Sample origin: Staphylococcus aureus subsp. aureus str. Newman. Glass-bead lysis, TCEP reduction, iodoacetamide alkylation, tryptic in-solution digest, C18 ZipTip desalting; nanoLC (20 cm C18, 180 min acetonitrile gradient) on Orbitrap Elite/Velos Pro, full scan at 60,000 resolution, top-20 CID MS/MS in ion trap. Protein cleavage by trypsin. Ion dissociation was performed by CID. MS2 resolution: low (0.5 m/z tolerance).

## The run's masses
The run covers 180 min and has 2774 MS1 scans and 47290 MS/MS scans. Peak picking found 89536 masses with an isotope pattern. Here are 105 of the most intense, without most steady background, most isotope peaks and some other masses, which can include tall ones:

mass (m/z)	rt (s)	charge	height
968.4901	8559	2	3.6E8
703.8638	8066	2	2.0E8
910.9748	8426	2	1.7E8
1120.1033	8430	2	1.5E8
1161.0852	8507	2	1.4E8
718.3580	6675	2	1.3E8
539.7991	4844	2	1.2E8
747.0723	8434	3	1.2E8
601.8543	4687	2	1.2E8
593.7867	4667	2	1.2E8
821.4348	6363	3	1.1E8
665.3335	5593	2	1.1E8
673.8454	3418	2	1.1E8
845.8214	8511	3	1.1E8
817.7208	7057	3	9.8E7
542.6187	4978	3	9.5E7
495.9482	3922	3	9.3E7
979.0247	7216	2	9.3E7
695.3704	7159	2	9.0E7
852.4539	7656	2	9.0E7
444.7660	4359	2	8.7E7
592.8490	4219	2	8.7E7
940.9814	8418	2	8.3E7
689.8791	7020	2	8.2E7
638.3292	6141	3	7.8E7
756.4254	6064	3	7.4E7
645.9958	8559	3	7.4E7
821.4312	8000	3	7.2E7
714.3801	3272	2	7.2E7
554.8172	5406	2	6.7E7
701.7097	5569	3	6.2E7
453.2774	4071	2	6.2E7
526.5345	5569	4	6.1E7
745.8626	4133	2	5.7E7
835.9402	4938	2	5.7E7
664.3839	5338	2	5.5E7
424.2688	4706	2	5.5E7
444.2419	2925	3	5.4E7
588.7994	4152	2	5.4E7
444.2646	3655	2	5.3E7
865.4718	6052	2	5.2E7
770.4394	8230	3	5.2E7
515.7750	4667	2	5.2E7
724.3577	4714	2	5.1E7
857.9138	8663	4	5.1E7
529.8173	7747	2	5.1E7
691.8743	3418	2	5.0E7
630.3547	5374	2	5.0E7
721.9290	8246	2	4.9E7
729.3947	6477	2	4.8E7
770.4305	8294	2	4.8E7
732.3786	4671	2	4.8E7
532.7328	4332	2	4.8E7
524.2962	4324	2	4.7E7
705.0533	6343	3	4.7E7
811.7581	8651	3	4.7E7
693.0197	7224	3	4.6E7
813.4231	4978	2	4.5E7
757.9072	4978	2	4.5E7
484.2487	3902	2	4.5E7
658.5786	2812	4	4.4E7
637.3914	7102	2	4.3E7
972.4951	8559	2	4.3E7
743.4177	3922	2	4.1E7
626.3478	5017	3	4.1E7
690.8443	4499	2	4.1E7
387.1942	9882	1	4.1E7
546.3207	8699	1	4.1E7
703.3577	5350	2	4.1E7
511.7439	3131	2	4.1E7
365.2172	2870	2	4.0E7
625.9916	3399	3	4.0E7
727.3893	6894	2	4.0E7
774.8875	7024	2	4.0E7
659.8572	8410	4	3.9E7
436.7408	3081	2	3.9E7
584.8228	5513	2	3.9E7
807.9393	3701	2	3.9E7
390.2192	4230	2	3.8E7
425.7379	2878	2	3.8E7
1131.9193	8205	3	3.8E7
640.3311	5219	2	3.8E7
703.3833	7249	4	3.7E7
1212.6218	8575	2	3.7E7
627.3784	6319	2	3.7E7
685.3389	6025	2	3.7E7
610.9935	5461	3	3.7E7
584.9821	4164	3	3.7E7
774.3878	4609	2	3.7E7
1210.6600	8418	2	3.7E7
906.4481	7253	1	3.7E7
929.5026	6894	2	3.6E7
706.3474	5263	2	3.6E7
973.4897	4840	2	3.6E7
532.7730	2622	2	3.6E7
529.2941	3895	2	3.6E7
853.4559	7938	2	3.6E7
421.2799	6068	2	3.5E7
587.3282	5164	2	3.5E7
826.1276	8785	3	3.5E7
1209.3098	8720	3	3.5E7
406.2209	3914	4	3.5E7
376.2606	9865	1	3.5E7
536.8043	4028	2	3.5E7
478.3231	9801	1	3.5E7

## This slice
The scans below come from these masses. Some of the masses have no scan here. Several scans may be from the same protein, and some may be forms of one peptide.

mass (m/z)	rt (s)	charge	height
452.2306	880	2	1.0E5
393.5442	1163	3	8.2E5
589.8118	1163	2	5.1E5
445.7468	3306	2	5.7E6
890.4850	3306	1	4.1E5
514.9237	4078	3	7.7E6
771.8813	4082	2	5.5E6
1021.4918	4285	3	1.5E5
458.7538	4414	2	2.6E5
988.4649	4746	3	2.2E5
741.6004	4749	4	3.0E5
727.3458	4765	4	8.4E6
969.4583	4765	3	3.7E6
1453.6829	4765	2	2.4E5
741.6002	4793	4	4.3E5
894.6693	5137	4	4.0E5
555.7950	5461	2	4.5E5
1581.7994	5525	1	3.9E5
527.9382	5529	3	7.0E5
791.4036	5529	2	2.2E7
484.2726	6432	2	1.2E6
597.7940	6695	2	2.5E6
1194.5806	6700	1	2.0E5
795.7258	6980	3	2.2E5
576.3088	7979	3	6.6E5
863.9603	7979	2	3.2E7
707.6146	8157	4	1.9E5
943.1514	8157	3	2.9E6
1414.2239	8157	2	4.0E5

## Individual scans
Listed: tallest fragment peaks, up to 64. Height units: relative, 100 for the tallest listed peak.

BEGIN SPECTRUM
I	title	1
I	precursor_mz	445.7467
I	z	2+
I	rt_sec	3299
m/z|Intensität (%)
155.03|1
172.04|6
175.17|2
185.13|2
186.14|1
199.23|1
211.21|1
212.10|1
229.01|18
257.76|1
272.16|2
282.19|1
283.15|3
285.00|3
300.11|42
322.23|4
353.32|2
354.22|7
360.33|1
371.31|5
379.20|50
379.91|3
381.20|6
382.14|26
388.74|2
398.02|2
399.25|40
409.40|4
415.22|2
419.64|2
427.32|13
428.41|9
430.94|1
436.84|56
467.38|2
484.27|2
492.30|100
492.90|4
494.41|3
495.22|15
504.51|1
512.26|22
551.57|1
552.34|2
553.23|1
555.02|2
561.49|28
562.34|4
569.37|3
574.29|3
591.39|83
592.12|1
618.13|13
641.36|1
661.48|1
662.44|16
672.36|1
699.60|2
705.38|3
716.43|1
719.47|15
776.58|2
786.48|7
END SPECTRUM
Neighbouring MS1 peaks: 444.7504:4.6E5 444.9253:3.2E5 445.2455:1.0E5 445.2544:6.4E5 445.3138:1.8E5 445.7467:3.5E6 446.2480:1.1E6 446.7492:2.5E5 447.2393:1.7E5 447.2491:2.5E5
Peptide call: NGGAVIGFR
ID confidence: 99%
Fragment ions:
322.23,y2
379.20,y3
492.30,y4
591.39,y5
662.44,y6
719.47,y7
776.58,y8
388.74,y8++
172.04,b2
229.01,b3
300.11,b4
399.25,b5
512.26,b6
569.37,b7
574.29,y5-NH3
283.15,b4-NH3
381.20,b5-H2O
382.14,b5-NH3
494.41,b6-H2O
495.22,b6-NH3
272.16,a4
371.31,a5
484.27,a6
436.84,parent-H2O++

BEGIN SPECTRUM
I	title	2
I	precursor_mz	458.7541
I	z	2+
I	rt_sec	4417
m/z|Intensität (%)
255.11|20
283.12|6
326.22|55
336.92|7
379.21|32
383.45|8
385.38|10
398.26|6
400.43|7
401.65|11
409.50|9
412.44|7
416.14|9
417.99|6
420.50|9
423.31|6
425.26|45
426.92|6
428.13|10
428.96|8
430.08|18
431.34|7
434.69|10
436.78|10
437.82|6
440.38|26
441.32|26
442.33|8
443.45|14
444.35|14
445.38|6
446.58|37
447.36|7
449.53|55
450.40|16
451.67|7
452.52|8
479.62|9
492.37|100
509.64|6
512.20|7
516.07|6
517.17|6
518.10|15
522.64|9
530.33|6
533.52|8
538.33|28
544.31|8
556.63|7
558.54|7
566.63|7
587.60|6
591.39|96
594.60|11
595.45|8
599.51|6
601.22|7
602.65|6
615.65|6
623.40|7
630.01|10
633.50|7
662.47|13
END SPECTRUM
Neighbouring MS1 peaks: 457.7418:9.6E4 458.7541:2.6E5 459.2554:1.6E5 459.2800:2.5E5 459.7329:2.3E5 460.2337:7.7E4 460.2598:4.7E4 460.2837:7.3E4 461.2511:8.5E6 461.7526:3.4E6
Relative to scan 1, this peptide measures about 26.01 Da heavier. Shared peaks include that scan's y3, y4, y5 and y6. Moved by the same mass: that scan's b3 to 255.11, b4 to 326.22, b5 to 425.26, b6 to 538.33.
Peptide call: (+26.02)-NGGAVIGFR
ID confidence: 90%
Fragment ions:
379.21,y3
492.37,y4
591.39,y5
662.47,y6
255.11,b3
326.22,b4
425.26,b5
538.33,b6
449.53,parent-H2O++

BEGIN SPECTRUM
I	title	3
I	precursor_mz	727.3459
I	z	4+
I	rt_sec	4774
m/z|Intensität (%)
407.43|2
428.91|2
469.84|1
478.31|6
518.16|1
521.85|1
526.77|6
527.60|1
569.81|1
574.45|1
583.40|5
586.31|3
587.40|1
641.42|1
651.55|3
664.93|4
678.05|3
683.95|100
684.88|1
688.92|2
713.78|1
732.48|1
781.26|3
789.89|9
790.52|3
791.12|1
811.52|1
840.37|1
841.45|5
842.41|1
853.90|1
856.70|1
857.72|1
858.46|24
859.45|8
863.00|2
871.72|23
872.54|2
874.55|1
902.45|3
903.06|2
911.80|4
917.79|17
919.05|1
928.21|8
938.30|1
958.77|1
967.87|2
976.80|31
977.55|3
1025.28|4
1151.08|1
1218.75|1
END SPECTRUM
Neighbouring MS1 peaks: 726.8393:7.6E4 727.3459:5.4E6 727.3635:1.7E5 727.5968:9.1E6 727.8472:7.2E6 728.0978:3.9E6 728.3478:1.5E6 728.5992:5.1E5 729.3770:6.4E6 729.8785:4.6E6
Peptide call: GVEYHSANPPLYDSSTFHQTSLGGDVK
ID confidence: 90%
Fragment ions:
688.92,y13++
789.89,y15++
871.72,y16++
928.21,y17++
976.80,y18++
651.55,y18+++
1025.28,y19++
683.95,y19+++
917.79,y25+++
586.31,b5
858.46,b8
478.31,b9++
526.77,b10++
583.40,b11++
664.93,b12++
841.45,b8-NH3
587.40,b5 iso1
842.41,b8-NH3 iso1
859.45,b8 iso1

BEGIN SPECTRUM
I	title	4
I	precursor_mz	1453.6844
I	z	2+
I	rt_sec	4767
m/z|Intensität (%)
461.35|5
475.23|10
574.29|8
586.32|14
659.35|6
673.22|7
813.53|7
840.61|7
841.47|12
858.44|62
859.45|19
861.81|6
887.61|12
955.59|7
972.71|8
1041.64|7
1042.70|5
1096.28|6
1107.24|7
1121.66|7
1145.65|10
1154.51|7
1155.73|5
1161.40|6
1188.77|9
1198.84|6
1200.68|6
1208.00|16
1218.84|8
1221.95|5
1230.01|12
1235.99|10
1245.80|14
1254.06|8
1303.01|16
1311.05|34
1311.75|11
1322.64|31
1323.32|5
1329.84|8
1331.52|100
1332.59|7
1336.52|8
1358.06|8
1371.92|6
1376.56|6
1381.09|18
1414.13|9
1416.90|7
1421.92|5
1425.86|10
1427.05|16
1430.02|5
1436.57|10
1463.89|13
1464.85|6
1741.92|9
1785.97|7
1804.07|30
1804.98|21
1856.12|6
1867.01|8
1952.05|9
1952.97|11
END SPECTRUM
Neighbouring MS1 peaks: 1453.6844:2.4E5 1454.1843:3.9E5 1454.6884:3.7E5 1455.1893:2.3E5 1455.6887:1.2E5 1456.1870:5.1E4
Peptide call: GVEYHSANPPLYDSSTFHQTSLGGDVK
ID confidence: 99%
Fragment ions:
475.23,y5
1041.64,y10
1188.77,y11
1376.56,y13
1463.89,y14
1741.92,y16
1952.05,y18
1161.40,y22++
1230.01,y23++
1311.05,y24++
586.32,b5
673.22,b6
858.44,b8
955.59,b9
1331.52,b25++
887.61,y9-NH3
840.61,b8-H2O
841.47,b8-NH3
1311.75,b12-NH3
859.45,b8 iso1
1042.70,y10 iso1
1464.85,y14 iso1
1952.97,y18 iso1

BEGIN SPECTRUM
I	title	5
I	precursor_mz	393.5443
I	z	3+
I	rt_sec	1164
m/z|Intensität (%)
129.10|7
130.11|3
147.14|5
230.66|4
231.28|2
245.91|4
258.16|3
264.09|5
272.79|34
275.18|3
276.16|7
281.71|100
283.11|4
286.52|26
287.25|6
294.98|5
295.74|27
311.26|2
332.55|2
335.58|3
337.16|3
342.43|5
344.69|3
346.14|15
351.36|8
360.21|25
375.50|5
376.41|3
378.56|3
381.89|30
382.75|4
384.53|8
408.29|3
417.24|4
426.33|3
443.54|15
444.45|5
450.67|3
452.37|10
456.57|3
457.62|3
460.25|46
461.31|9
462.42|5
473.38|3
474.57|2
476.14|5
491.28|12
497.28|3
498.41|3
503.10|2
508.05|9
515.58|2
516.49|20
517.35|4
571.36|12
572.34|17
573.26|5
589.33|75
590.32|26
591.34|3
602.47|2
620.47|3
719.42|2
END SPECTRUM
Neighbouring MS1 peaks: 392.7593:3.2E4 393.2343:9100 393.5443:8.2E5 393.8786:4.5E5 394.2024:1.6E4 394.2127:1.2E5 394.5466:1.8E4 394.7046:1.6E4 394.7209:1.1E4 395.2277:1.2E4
Peptide call: FKQSVENAQK
ID confidence: 99%
Fragment ions:
147.14,y1
275.18,y2
346.14,y3
460.25,y4
589.33,y5
452.37,y8++
516.49,y9++
276.16,b2
491.28,b4
719.42,b6
360.21,b6++
417.24,b7++
351.36,b6-H2O++
572.34,b5-H2O or y5-NH3
461.31,y4 iso1

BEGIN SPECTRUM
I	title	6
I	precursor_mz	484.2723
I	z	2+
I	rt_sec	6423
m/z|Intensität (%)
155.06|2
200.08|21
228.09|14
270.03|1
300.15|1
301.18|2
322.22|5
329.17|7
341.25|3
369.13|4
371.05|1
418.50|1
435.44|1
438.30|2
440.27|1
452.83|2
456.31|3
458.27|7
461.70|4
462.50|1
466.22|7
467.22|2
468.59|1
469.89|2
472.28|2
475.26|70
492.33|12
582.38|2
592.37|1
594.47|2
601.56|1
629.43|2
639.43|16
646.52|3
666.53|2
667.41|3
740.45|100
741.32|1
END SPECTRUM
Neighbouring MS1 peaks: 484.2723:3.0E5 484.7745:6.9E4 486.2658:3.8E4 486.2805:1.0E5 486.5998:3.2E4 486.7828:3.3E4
Peptide call: (+57.02)-GITFGLFR
ID confidence: 65%
Fragment ions:
322.22,y2
492.33,y4
639.43,y5
740.45,y6
228.09,b2
329.17,b3
646.52,b6
458.27,b4-H2O
200.08,a2
475.26,parent-H2O++
741.32,y6 iso1

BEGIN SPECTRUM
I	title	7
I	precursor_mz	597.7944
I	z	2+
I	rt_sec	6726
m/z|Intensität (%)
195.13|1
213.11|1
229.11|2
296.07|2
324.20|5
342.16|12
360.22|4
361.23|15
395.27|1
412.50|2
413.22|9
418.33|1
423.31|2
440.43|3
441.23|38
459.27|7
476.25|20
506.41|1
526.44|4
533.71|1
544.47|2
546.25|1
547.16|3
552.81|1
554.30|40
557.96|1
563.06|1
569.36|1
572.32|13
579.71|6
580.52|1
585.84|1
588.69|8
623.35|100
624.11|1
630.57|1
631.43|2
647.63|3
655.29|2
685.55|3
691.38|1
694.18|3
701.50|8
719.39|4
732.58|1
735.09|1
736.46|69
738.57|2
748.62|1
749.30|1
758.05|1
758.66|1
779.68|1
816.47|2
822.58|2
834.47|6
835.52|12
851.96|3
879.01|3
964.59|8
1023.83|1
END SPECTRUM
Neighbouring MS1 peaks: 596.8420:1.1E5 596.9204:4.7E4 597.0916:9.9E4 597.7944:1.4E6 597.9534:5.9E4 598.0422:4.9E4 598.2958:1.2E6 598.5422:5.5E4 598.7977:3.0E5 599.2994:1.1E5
Peptide call: ETEVIFDWR
ID confidence: 99%
Fragment ions:
361.23,y2
476.25,y3
623.35,y4
736.46,y5
835.52,y6
964.59,y7
360.22,b3
572.32,b5
834.47,b7
342.16,b3-H2O
441.23,b4-H2O
554.30,b5-H2O
701.50,b6-H2O
588.69,parent-H2O++

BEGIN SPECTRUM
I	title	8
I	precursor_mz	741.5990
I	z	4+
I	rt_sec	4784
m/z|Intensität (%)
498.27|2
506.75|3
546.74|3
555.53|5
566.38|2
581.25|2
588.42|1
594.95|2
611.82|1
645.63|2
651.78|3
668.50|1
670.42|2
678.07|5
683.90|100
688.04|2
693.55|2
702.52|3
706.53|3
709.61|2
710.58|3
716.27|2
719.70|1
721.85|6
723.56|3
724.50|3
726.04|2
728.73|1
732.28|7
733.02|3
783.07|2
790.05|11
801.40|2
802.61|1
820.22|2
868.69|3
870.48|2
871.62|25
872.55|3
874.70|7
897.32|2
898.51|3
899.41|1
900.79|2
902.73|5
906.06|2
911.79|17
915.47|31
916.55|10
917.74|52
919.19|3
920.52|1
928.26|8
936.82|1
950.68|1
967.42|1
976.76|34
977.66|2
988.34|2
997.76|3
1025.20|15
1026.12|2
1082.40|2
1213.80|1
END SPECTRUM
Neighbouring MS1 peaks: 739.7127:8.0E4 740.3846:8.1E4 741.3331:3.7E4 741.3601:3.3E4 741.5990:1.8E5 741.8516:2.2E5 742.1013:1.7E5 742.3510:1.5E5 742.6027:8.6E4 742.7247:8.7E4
Against scan 3, the neutral mass is about 57.01 Da heavier. Shared peaks include that scan's y15++, y16++, y18++, y19++, y19+++ and y25+++. Shifted by that mass, divided by the ion's charge: that scan's b8 to 915.47, b9++ to 506.75.
Peptide call: (+57.02)-GVEYHSANPPLYDSSTFHQTSLGGDVK
ID confidence: 60%
Alternative assignments: GVEYH(+57.02)SANPPLYDSSTFHQTSLGGDVK (20%)
Fragment ions (best match):
732.28,y14++
790.05,y15++
871.62,y16++
976.76,y18++
1025.20,y19++
683.90,y19+++
917.74,y25+++
801.40,b7
915.47,b8
506.75,b9++
897.32,b8-H2O
911.79,y25-H2O+++ or y25-NH3+++
916.55,b8 iso1

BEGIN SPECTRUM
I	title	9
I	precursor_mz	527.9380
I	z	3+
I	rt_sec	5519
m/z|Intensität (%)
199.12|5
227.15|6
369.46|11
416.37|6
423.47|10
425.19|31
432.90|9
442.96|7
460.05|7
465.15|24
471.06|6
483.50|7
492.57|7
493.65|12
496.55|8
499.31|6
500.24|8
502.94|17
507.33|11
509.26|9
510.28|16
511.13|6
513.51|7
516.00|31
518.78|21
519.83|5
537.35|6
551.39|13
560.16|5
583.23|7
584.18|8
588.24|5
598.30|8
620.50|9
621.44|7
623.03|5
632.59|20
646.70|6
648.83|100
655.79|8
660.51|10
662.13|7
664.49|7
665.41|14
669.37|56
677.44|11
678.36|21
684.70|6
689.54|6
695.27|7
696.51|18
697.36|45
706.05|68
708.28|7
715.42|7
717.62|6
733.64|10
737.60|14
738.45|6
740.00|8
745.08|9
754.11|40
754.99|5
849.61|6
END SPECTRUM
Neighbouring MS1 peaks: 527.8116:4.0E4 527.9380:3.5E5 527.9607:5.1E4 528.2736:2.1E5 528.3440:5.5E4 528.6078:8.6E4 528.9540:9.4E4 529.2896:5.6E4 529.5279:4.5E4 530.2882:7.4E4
Peptide call: LIYIETPSNPC(+57.02)FK
ID confidence: 99%
Fragment ions:
551.39,y4
665.41,y5
849.61,y7
425.19,y7++
678.36,y11++
227.15,b2
632.59,b5
733.64,b6
507.33,b9-H2O++

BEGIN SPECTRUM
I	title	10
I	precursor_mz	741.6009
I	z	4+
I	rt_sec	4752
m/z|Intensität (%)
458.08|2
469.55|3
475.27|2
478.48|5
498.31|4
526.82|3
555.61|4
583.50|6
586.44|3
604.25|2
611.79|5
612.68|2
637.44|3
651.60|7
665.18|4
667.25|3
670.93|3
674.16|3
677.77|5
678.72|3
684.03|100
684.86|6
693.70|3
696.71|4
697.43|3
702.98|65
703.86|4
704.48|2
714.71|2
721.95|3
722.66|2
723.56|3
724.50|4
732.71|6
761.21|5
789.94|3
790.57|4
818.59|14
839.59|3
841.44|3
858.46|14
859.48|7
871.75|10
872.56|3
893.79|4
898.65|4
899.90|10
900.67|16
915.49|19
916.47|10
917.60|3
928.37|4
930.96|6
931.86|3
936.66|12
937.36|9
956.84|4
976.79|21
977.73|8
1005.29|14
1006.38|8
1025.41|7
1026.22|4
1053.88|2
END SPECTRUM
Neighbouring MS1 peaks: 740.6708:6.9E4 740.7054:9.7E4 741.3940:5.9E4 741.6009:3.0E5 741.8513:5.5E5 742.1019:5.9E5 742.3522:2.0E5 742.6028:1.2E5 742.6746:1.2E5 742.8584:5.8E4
Peptide call: GVEYHSANPPLYDSSTFH(+57.02)QTSLGGDVK
ID confidence: 50%
Alternative assignments: GVEYHSANPPLYDSSTFHQTSLGGD(+57.02)VK (15%)
Fragment ions (best match):
475.27,y5
818.59,y15++
899.90,y16++
1005.29,y18++
702.98,y19+++
936.66,y25+++
858.46,b8
937.36,b9-H2O
859.48,b8 iso1

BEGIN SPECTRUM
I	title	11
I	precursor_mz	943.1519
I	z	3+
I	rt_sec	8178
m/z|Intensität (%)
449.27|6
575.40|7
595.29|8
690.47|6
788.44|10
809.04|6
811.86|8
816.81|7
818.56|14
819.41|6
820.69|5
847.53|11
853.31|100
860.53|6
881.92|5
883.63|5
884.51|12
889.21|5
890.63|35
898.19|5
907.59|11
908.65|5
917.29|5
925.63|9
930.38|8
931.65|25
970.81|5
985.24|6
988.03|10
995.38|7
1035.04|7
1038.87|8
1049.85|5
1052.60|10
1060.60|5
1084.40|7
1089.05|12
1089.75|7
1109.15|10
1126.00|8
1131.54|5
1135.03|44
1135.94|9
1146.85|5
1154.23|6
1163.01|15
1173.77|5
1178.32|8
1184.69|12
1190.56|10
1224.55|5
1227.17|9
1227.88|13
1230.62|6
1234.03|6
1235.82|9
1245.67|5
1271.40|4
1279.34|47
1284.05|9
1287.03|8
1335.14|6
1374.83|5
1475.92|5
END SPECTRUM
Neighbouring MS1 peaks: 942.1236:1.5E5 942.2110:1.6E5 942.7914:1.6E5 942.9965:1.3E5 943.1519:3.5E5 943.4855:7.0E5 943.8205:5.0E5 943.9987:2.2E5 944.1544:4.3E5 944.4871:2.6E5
Peptide call: FNIEFTTVDTTKLEQIEGAIQSNTK
ID confidence: 99%
Fragment ions:
449.27,y4
818.56,y8
1060.60,y10
988.03,y18++
1038.87,y19++
1089.05,y20++
1163.01,y21++
1227.17,y22++
1284.05,y23++
853.31,b7
820.69,b14++
884.51,b15++
1126.00,b20++
1190.56,b21++
930.38,y9-NH3
819.41,y8 iso1

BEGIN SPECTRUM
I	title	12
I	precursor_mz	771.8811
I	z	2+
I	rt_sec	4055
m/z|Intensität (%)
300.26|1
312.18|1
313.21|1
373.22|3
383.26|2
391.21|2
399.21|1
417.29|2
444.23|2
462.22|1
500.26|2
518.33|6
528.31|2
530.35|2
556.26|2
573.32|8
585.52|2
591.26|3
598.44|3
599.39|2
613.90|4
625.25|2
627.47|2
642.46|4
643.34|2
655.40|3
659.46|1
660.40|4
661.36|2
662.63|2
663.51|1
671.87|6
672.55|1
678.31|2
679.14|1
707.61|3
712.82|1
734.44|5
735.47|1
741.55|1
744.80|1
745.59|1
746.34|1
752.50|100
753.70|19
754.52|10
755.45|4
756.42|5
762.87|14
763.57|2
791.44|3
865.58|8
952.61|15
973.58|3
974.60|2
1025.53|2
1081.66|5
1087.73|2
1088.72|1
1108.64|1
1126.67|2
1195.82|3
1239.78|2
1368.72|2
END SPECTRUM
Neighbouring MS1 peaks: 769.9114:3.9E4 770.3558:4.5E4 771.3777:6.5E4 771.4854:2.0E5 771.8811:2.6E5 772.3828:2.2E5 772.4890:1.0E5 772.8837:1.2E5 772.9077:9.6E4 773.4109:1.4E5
Peptide call: EAFNESIPHTIER
ID confidence: 50%
Alternative assignments: EAFNESIPHTLER (50%)
Fragment ions (best match):
417.29,y3
518.33,y4
655.40,y5
752.50,y6
865.58,y7
952.61,y8
1081.66,y9
1195.82,y10
598.44,y10++
671.87,y11++
707.61,y12++
591.26,b5
678.31,b6
791.44,b7
1025.53,b9
1368.72,b12
734.44,y6-H2O
444.23,b4-H2O
573.32,b5-H2O
660.40,b6-H2O
762.87,parent-H2O++
679.14,b6 iso1

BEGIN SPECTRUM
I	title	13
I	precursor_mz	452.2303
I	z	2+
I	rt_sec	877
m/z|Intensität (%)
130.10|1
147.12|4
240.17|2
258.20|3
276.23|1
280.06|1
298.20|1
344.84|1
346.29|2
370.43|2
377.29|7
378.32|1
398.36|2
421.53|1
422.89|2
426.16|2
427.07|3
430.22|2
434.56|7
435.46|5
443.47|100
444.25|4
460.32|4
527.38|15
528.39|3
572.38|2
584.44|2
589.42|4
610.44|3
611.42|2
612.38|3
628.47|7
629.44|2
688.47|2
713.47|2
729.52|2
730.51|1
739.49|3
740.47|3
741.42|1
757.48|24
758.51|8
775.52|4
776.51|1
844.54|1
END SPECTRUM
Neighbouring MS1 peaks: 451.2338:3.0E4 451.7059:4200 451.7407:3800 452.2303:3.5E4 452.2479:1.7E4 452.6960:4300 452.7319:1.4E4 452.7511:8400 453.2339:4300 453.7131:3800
Compared with scan 5, this peptide measures about 275.17 Da lighter. Recurring here: scan 5's y1, y3, y4 and y5.
Peptide call: QSVENAQK
ID confidence: 99%
Fragment ions:
147.12,y1
346.29,y3
460.32,y4
589.42,y5
775.52,y7
629.44,b6
757.48,b7
258.20,y2-NH3
612.38,b6-NH3
739.49,b7-H2O
740.47,b7-NH3
729.52,a7
443.47,parent-H2O++
741.42,b7-NH3 iso1
776.51,y7 iso1

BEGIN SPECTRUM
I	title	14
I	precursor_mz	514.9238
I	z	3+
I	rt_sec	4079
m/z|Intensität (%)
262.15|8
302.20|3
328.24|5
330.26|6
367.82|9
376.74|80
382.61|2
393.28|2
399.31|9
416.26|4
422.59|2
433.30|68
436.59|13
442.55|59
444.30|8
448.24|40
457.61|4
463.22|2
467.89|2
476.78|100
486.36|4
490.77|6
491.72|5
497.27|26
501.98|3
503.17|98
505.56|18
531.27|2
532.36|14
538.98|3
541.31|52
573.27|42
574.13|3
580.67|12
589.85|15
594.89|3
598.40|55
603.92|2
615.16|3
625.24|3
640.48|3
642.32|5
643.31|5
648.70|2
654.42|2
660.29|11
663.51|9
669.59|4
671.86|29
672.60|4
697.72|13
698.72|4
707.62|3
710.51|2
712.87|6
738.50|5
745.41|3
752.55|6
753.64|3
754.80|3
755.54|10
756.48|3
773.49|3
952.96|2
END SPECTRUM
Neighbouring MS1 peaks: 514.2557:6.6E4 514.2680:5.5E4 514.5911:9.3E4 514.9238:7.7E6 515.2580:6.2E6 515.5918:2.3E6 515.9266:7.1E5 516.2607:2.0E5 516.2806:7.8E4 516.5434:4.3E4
Peptide call: EAFNESIPHTIER
ID confidence: 50%
Alternative assignments: EAFNESIPHTLER (50%)
Fragment ions (best match):
752.55,y6
376.74,y6++
433.30,y7++
476.78,y8++
541.31,y9++
598.40,y10++
671.86,y11++
448.24,y11+++
367.82,y6-H2O++
532.36,y9-H2O++
573.27,b5-H2O
660.29,b6-H2O
399.31,y3-H2O or y10+++
753.64,y6 iso1

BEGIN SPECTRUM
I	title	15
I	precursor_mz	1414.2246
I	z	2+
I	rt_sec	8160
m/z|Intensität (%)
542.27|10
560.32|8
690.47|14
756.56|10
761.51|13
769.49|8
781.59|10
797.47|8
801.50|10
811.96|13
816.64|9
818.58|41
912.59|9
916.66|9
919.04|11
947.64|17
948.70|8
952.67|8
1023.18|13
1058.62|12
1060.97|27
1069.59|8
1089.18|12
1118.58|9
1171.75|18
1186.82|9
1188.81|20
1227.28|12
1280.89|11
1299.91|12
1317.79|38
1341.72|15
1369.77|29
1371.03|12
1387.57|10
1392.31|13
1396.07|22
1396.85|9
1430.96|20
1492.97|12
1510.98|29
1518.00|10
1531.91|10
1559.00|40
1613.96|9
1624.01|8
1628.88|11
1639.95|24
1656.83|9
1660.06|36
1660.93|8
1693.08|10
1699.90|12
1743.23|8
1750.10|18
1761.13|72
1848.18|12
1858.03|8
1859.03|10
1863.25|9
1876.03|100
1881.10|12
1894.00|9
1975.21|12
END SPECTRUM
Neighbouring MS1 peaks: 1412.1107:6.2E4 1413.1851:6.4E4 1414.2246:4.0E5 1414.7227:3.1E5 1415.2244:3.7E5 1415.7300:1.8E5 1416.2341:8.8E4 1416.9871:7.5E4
Same neutral mass as scan 11, in a different charge state and at about the same time. Shared peaks include that scan's y8, y20++ and y22++.
Peptide call: FNIEFTTVDTTKLEQIEGAIQSNTK
ID confidence: 99%
Fragment ions:
690.47,y6
761.51,y7
818.58,y8
947.64,y9
1188.81,y11
1317.79,y12
1430.96,y13
1559.00,y14
1660.06,y15
1761.13,y16
1876.03,y17
1975.21,y18
1089.18,y20++
1227.28,y22++
952.67,b8
1510.98,b13
1639.95,b14
1881.10,b16
1069.59,b19++
560.32,y5-NH3
801.50,y8-NH3
1171.75,y11-NH3
1492.97,b13-H2O
1750.10,b15-H2O
948.70,y9 iso1
1660.93,y15 iso1

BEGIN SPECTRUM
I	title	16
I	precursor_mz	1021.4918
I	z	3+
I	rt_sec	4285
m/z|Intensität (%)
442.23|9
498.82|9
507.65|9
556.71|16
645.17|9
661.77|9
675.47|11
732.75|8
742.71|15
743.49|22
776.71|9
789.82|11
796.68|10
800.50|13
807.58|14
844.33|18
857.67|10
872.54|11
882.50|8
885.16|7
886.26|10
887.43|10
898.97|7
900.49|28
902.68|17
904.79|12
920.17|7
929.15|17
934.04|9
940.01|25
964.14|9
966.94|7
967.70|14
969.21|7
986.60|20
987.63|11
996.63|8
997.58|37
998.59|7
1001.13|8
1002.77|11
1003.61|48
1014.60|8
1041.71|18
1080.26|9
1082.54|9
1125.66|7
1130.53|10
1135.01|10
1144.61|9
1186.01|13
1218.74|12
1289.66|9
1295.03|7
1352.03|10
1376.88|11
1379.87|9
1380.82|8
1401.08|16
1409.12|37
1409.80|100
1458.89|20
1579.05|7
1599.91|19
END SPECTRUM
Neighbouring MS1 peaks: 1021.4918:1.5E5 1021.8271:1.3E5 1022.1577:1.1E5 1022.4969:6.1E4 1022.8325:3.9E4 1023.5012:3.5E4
Against scan 3, this peptide measures about 156.10 Da heavier. Shifted by that mass, divided by the ion's charge: that scan's b5 to 742.71 (b6 here), b8 to 1014.60 (b9 here), b9++ to 556.71 (b10++ here), b11++ to 661.77 (b12++ here).
Peptide call: RGVEYHSANPPLYDSSTFHQTSLGGDVK
ID confidence: 99%
Fragment ions:
675.47,y7
776.71,y8
904.79,y9
1041.71,y10
1289.66,y12
1376.88,y13
732.75,y14++
1579.05,y15
742.71,b6
900.49,b8
1014.60,b9
556.71,b10++
661.77,b12++
1599.91,b14
800.50,b14++
844.33,b15++
1080.26,b19++
1295.03,b23++
1352.03,b25++
1409.12,b26++
940.01,b26+++
1458.89,b27++
996.63,b9-H2O
997.58,b9-NH3
929.15,b17-H2O++
1002.77,b18-H2O++
872.54,a8
986.60,a9
998.59,b9-NH3 iso1

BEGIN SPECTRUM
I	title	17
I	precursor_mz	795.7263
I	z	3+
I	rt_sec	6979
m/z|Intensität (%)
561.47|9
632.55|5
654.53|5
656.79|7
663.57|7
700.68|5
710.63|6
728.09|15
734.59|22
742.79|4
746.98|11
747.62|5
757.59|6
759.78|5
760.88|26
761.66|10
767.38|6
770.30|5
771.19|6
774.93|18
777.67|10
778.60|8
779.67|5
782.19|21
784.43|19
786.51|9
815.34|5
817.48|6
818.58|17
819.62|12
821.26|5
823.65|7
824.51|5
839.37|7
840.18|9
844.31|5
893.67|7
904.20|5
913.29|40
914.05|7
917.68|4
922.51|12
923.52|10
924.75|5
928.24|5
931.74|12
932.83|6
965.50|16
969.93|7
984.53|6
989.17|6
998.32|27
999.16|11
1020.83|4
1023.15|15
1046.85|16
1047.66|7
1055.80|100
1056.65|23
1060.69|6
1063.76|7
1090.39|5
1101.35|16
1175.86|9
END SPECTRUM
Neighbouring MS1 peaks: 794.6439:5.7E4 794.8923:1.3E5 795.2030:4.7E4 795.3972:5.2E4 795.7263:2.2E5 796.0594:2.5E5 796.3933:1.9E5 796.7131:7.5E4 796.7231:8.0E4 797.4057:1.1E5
Peptide call: FKDGIFDYSHDELGETIASIK
ID confidence: 99%
Fragment ions:
632.55,y6
818.58,y8
931.74,y9
1060.69,y10
1175.86,y11
700.68,y13++
782.19,y14++
913.29,y16++
998.32,y18++
1055.80,y19++
561.47,b5
823.65,b7
663.57,b11++
728.09,b12++
784.43,b13++
928.24,b16++
1063.76,b19++
824.51,b7 iso1
932.83,y9 iso1

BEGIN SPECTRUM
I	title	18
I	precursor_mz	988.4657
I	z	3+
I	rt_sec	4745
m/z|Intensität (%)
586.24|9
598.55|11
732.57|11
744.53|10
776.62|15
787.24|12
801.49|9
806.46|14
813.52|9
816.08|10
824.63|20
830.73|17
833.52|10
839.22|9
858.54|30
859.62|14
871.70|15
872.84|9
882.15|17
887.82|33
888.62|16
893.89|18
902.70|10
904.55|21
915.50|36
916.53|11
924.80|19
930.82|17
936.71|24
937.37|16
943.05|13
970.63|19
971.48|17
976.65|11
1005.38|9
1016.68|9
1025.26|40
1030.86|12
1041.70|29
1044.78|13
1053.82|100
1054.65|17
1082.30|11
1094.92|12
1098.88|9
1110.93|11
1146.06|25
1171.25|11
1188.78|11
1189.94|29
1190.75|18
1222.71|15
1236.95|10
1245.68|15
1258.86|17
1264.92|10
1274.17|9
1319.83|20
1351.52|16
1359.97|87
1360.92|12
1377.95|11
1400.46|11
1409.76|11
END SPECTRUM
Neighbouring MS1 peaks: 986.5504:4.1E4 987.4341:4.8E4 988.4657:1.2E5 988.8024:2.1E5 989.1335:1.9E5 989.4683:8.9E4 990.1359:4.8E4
Peptide call: none found

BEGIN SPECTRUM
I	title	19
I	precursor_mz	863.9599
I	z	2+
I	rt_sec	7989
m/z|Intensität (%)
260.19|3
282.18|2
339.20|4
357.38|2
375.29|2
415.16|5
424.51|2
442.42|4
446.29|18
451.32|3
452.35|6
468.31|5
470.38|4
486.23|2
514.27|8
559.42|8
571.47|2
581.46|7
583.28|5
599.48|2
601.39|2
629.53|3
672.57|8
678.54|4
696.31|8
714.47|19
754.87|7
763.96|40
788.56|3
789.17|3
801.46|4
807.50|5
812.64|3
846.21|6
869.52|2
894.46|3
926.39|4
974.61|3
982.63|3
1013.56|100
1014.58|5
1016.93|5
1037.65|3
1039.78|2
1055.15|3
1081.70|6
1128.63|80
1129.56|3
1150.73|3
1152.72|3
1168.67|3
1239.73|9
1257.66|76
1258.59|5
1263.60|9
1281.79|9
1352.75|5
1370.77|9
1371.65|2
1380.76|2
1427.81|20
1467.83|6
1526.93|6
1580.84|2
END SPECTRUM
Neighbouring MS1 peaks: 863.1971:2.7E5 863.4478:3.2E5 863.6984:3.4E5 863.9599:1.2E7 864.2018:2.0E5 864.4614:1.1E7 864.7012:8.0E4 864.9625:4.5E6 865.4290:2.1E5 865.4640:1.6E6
Peptide call: LSVGLEDPDELIADIK
ID confidence: 99%
Fragment ions:
260.19,y2
375.29,y3
446.29,y4
559.42,y5
672.57,y6
801.46,y7
1013.56,y9
1128.63,y10
1257.66,y11
629.53,y11++
1370.77,y12
1427.81,y13
1526.93,y14
763.96,y14++
807.50,y15++
470.38,b5
599.48,b6
714.47,b7
926.39,b9
1168.67,b11
1281.79,b12
1467.83,b14
1580.84,b15
1239.73,y11-H2O
282.18,b3-H2O
339.20,b4-H2O
452.35,b5-H2O
581.46,b6-H2O
1037.65,b10-H2O
1150.73,b11-H2O
1263.60,b12-H2O
442.42,a5
571.47,a6
1014.58,y9 iso1
1129.56,y10 iso1
1258.59,y11 iso1
1371.65,y12 iso1

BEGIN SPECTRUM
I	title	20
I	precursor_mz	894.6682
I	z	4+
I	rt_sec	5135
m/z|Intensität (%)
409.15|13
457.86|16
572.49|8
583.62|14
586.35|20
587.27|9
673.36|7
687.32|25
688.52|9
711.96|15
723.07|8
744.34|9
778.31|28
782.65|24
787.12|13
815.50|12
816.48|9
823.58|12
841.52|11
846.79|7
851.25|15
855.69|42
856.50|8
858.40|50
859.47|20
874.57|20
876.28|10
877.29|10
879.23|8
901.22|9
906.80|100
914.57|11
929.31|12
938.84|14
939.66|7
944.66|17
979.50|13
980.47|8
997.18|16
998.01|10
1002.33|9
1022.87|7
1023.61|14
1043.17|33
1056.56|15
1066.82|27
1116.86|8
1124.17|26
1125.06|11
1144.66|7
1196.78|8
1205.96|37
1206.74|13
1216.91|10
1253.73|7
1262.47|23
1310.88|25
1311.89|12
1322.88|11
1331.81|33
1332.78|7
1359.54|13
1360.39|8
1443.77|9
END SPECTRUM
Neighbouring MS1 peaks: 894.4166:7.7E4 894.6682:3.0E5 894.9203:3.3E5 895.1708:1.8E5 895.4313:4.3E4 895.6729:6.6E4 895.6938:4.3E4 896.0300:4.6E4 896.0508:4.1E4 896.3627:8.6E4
Peptide call: GVEYHSANPPLYDSSTFHQTSLGGDVKYDYAR as its M+1 isotope
ID confidence: 70%
Alternative assignments: GVEYHSANPPLYDSSTFHQ(+0.98)TSLGGDVKYDYAR (15%)
Fragment ions (best match):
409.15,y3
687.32,y5
815.50,y6
914.57,y7
457.86,y7++
572.49,y10++
723.07,y13++
787.12,y14++
855.69,y15++
929.31,y16++
979.50,y17++
1022.87,y18++
1066.82,y19++
1124.17,y20++
1205.96,y21++
1262.47,y22++
1310.88,y23++
1359.54,y24++
906.80,y24+++
944.66,y25+++
1043.17,y28+++
586.35,b5
673.36,b6
744.34,b7
858.40,b8
583.62,b11++
1443.77,b13
1002.33,b18++
1116.86,b20++
1216.91,b22++
1196.78,y21-H2O++
587.27,b5 iso1
688.52,y5 iso1
859.47,b8 iso1

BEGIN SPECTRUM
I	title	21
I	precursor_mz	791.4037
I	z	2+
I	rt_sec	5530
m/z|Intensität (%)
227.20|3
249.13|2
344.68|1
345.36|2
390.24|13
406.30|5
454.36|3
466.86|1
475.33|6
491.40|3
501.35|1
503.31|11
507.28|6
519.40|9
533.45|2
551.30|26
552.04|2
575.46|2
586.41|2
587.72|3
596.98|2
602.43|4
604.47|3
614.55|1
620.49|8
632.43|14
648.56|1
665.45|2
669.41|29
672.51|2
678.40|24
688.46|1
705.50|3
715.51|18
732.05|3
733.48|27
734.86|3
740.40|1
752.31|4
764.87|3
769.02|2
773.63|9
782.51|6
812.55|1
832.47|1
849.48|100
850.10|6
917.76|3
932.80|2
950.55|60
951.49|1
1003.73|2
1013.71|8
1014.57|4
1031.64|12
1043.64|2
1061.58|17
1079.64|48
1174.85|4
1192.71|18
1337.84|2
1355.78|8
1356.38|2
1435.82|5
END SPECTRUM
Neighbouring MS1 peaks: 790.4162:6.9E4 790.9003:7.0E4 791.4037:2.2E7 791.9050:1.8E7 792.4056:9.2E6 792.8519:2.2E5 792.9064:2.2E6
Same neutral mass as scan 9, at another charge and at about the same time. Recurring here: scan 9's b2, b5, b6, y4, y5, y7 and y11++.
Peptide call: LIYIETPSNPC(+57.02)FK
ID confidence: 99%
Fragment ions:
454.36,y3
551.30,y4
665.45,y5
752.31,y6
849.48,y7
950.55,y8
1079.64,y9
1192.71,y10
1355.78,y11
678.40,y11++
734.86,y12++
227.20,b2
390.24,b3
503.31,b4
632.43,b5
733.48,b6
917.76,b8
1031.64,b9
1435.82,b12
1061.58,y9-H2O
1337.84,y11-H2O
669.41,y11-H2O++
715.51,b6-H2O
812.55,b7-H2O
1013.71,b9-H2O
475.33,a4
604.47,a5
705.50,a6
782.51,parent-H2O++
951.49,y8 iso1

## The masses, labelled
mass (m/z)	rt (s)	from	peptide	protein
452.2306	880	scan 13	QSVENAQK	cysteine-S-conjugate beta-lyase (A0A0H3K6W7)
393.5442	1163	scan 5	FKQSVENAQK	cysteine-S-conjugate beta-lyase (A0A0H3K6W7)
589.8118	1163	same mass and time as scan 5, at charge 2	FKQSVENAQK	cysteine-S-conjugate beta-lyase (A0A0H3K6W7)
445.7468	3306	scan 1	NGGAVIGFR	cysteine-S-conjugate beta-lyase (A0A0H3K6W7)
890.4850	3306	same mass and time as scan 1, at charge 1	NGGAVIGFR	cysteine-S-conjugate beta-lyase (A0A0H3K6W7)
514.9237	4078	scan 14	EAFNESIPHTIER (I or L uncertain)	cysteine-S-conjugate beta-lyase (A0A0H3K6W7)
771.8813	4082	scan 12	EAFNESIPHTIER (I or L uncertain)	cysteine-S-conjugate beta-lyase (A0A0H3K6W7)
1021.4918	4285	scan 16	RGVEYHSANPPLYDSSTFHQTSLGGDVK	cysteine-S-conjugate beta-lyase (A0A0H3K6W7)
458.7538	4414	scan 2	(+26.02)-NGGAVIGFR	cysteine-S-conjugate beta-lyase (A0A0H3K6W7)
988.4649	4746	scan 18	unlabelled	-
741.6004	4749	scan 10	GVEYHSANPPLYDSSTFH(+57.02)QTSLGGDVK (only a guess)	cysteine-S-conjugate beta-lyase (A0A0H3K6W7), if the peptide is right
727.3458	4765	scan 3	GVEYHSANPPLYDSSTFHQTSLGGDVK	cysteine-S-conjugate beta-lyase (A0A0H3K6W7)
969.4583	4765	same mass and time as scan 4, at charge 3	GVEYHSANPPLYDSSTFHQTSLGGDVK	cysteine-S-conjugate beta-lyase (A0A0H3K6W7)
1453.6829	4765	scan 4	GVEYHSANPPLYDSSTFHQTSLGGDVK	cysteine-S-conjugate beta-lyase (A0A0H3K6W7)
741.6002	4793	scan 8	(+57.02)-GVEYHSANPPLYDSSTFHQTSLGGDVK (uncertain)	cysteine-S-conjugate beta-lyase (A0A0H3K6W7), if the peptide is right
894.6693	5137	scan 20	GVEYHSANPPLYDSSTFHQTSLGGDVKYDYAR as its M+1 isotope (uncertain)	cysteine-S-conjugate beta-lyase (A0A0H3K6W7), if the peptide is right
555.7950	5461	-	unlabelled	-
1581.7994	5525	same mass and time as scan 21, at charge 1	LIYIETPSNPC(+57.02)FK	cysteine-S-conjugate beta-lyase (A0A0H3K6W7)
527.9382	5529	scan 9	LIYIETPSNPC(+57.02)FK	cysteine-S-conjugate beta-lyase (A0A0H3K6W7)
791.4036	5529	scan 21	LIYIETPSNPC(+57.02)FK	cysteine-S-conjugate beta-lyase (A0A0H3K6W7)
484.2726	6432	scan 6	(+57.02)-GITFGLFR (uncertain)	cysteine-S-conjugate beta-lyase (A0A0H3K6W7), if the peptide is right
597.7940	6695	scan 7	ETEVIFDWR	cysteine-S-conjugate beta-lyase (A0A0H3K6W7)
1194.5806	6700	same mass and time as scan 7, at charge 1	ETEVIFDWR	cysteine-S-conjugate beta-lyase (A0A0H3K6W7)
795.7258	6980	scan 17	FKDGIFDYSHDELGETIASIK	Aldo/keto reductase family protein (A0A0H3K8Q3)
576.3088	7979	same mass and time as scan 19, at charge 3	LSVGLEDPDELIADIK	cysteine-S-conjugate beta-lyase (A0A0H3K6W7)
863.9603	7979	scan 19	LSVGLEDPDELIADIK	cysteine-S-conjugate beta-lyase (A0A0H3K6W7)
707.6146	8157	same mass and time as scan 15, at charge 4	FNIEFTTVDTTKLEQIEGAIQSNTK	cysteine-S-conjugate beta-lyase (A0A0H3K6W7)
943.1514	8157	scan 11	FNIEFTTVDTTKLEQIEGAIQSNTK	cysteine-S-conjugate beta-lyase (A0A0H3K6W7)
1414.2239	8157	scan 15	FNIEFTTVDTTKLEQIEGAIQSNTK	cysteine-S-conjugate beta-lyase (A0A0H3K6W7)

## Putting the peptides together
- Scans 1, 2, 3, 4, 5, 7, 9, 11, 12, 13, 14, 15, 16, 19 and 21: 10 peptides of cysteine-S-conjugate beta-lyase (NWMN_0350, A0A0H3K6W7). These scans cover residues 6-42, 113-150, 250-259, 288-296, 354-369 and 374-386 of its 386 residues. Scans 6, 8, 10 and 20 may belong here too.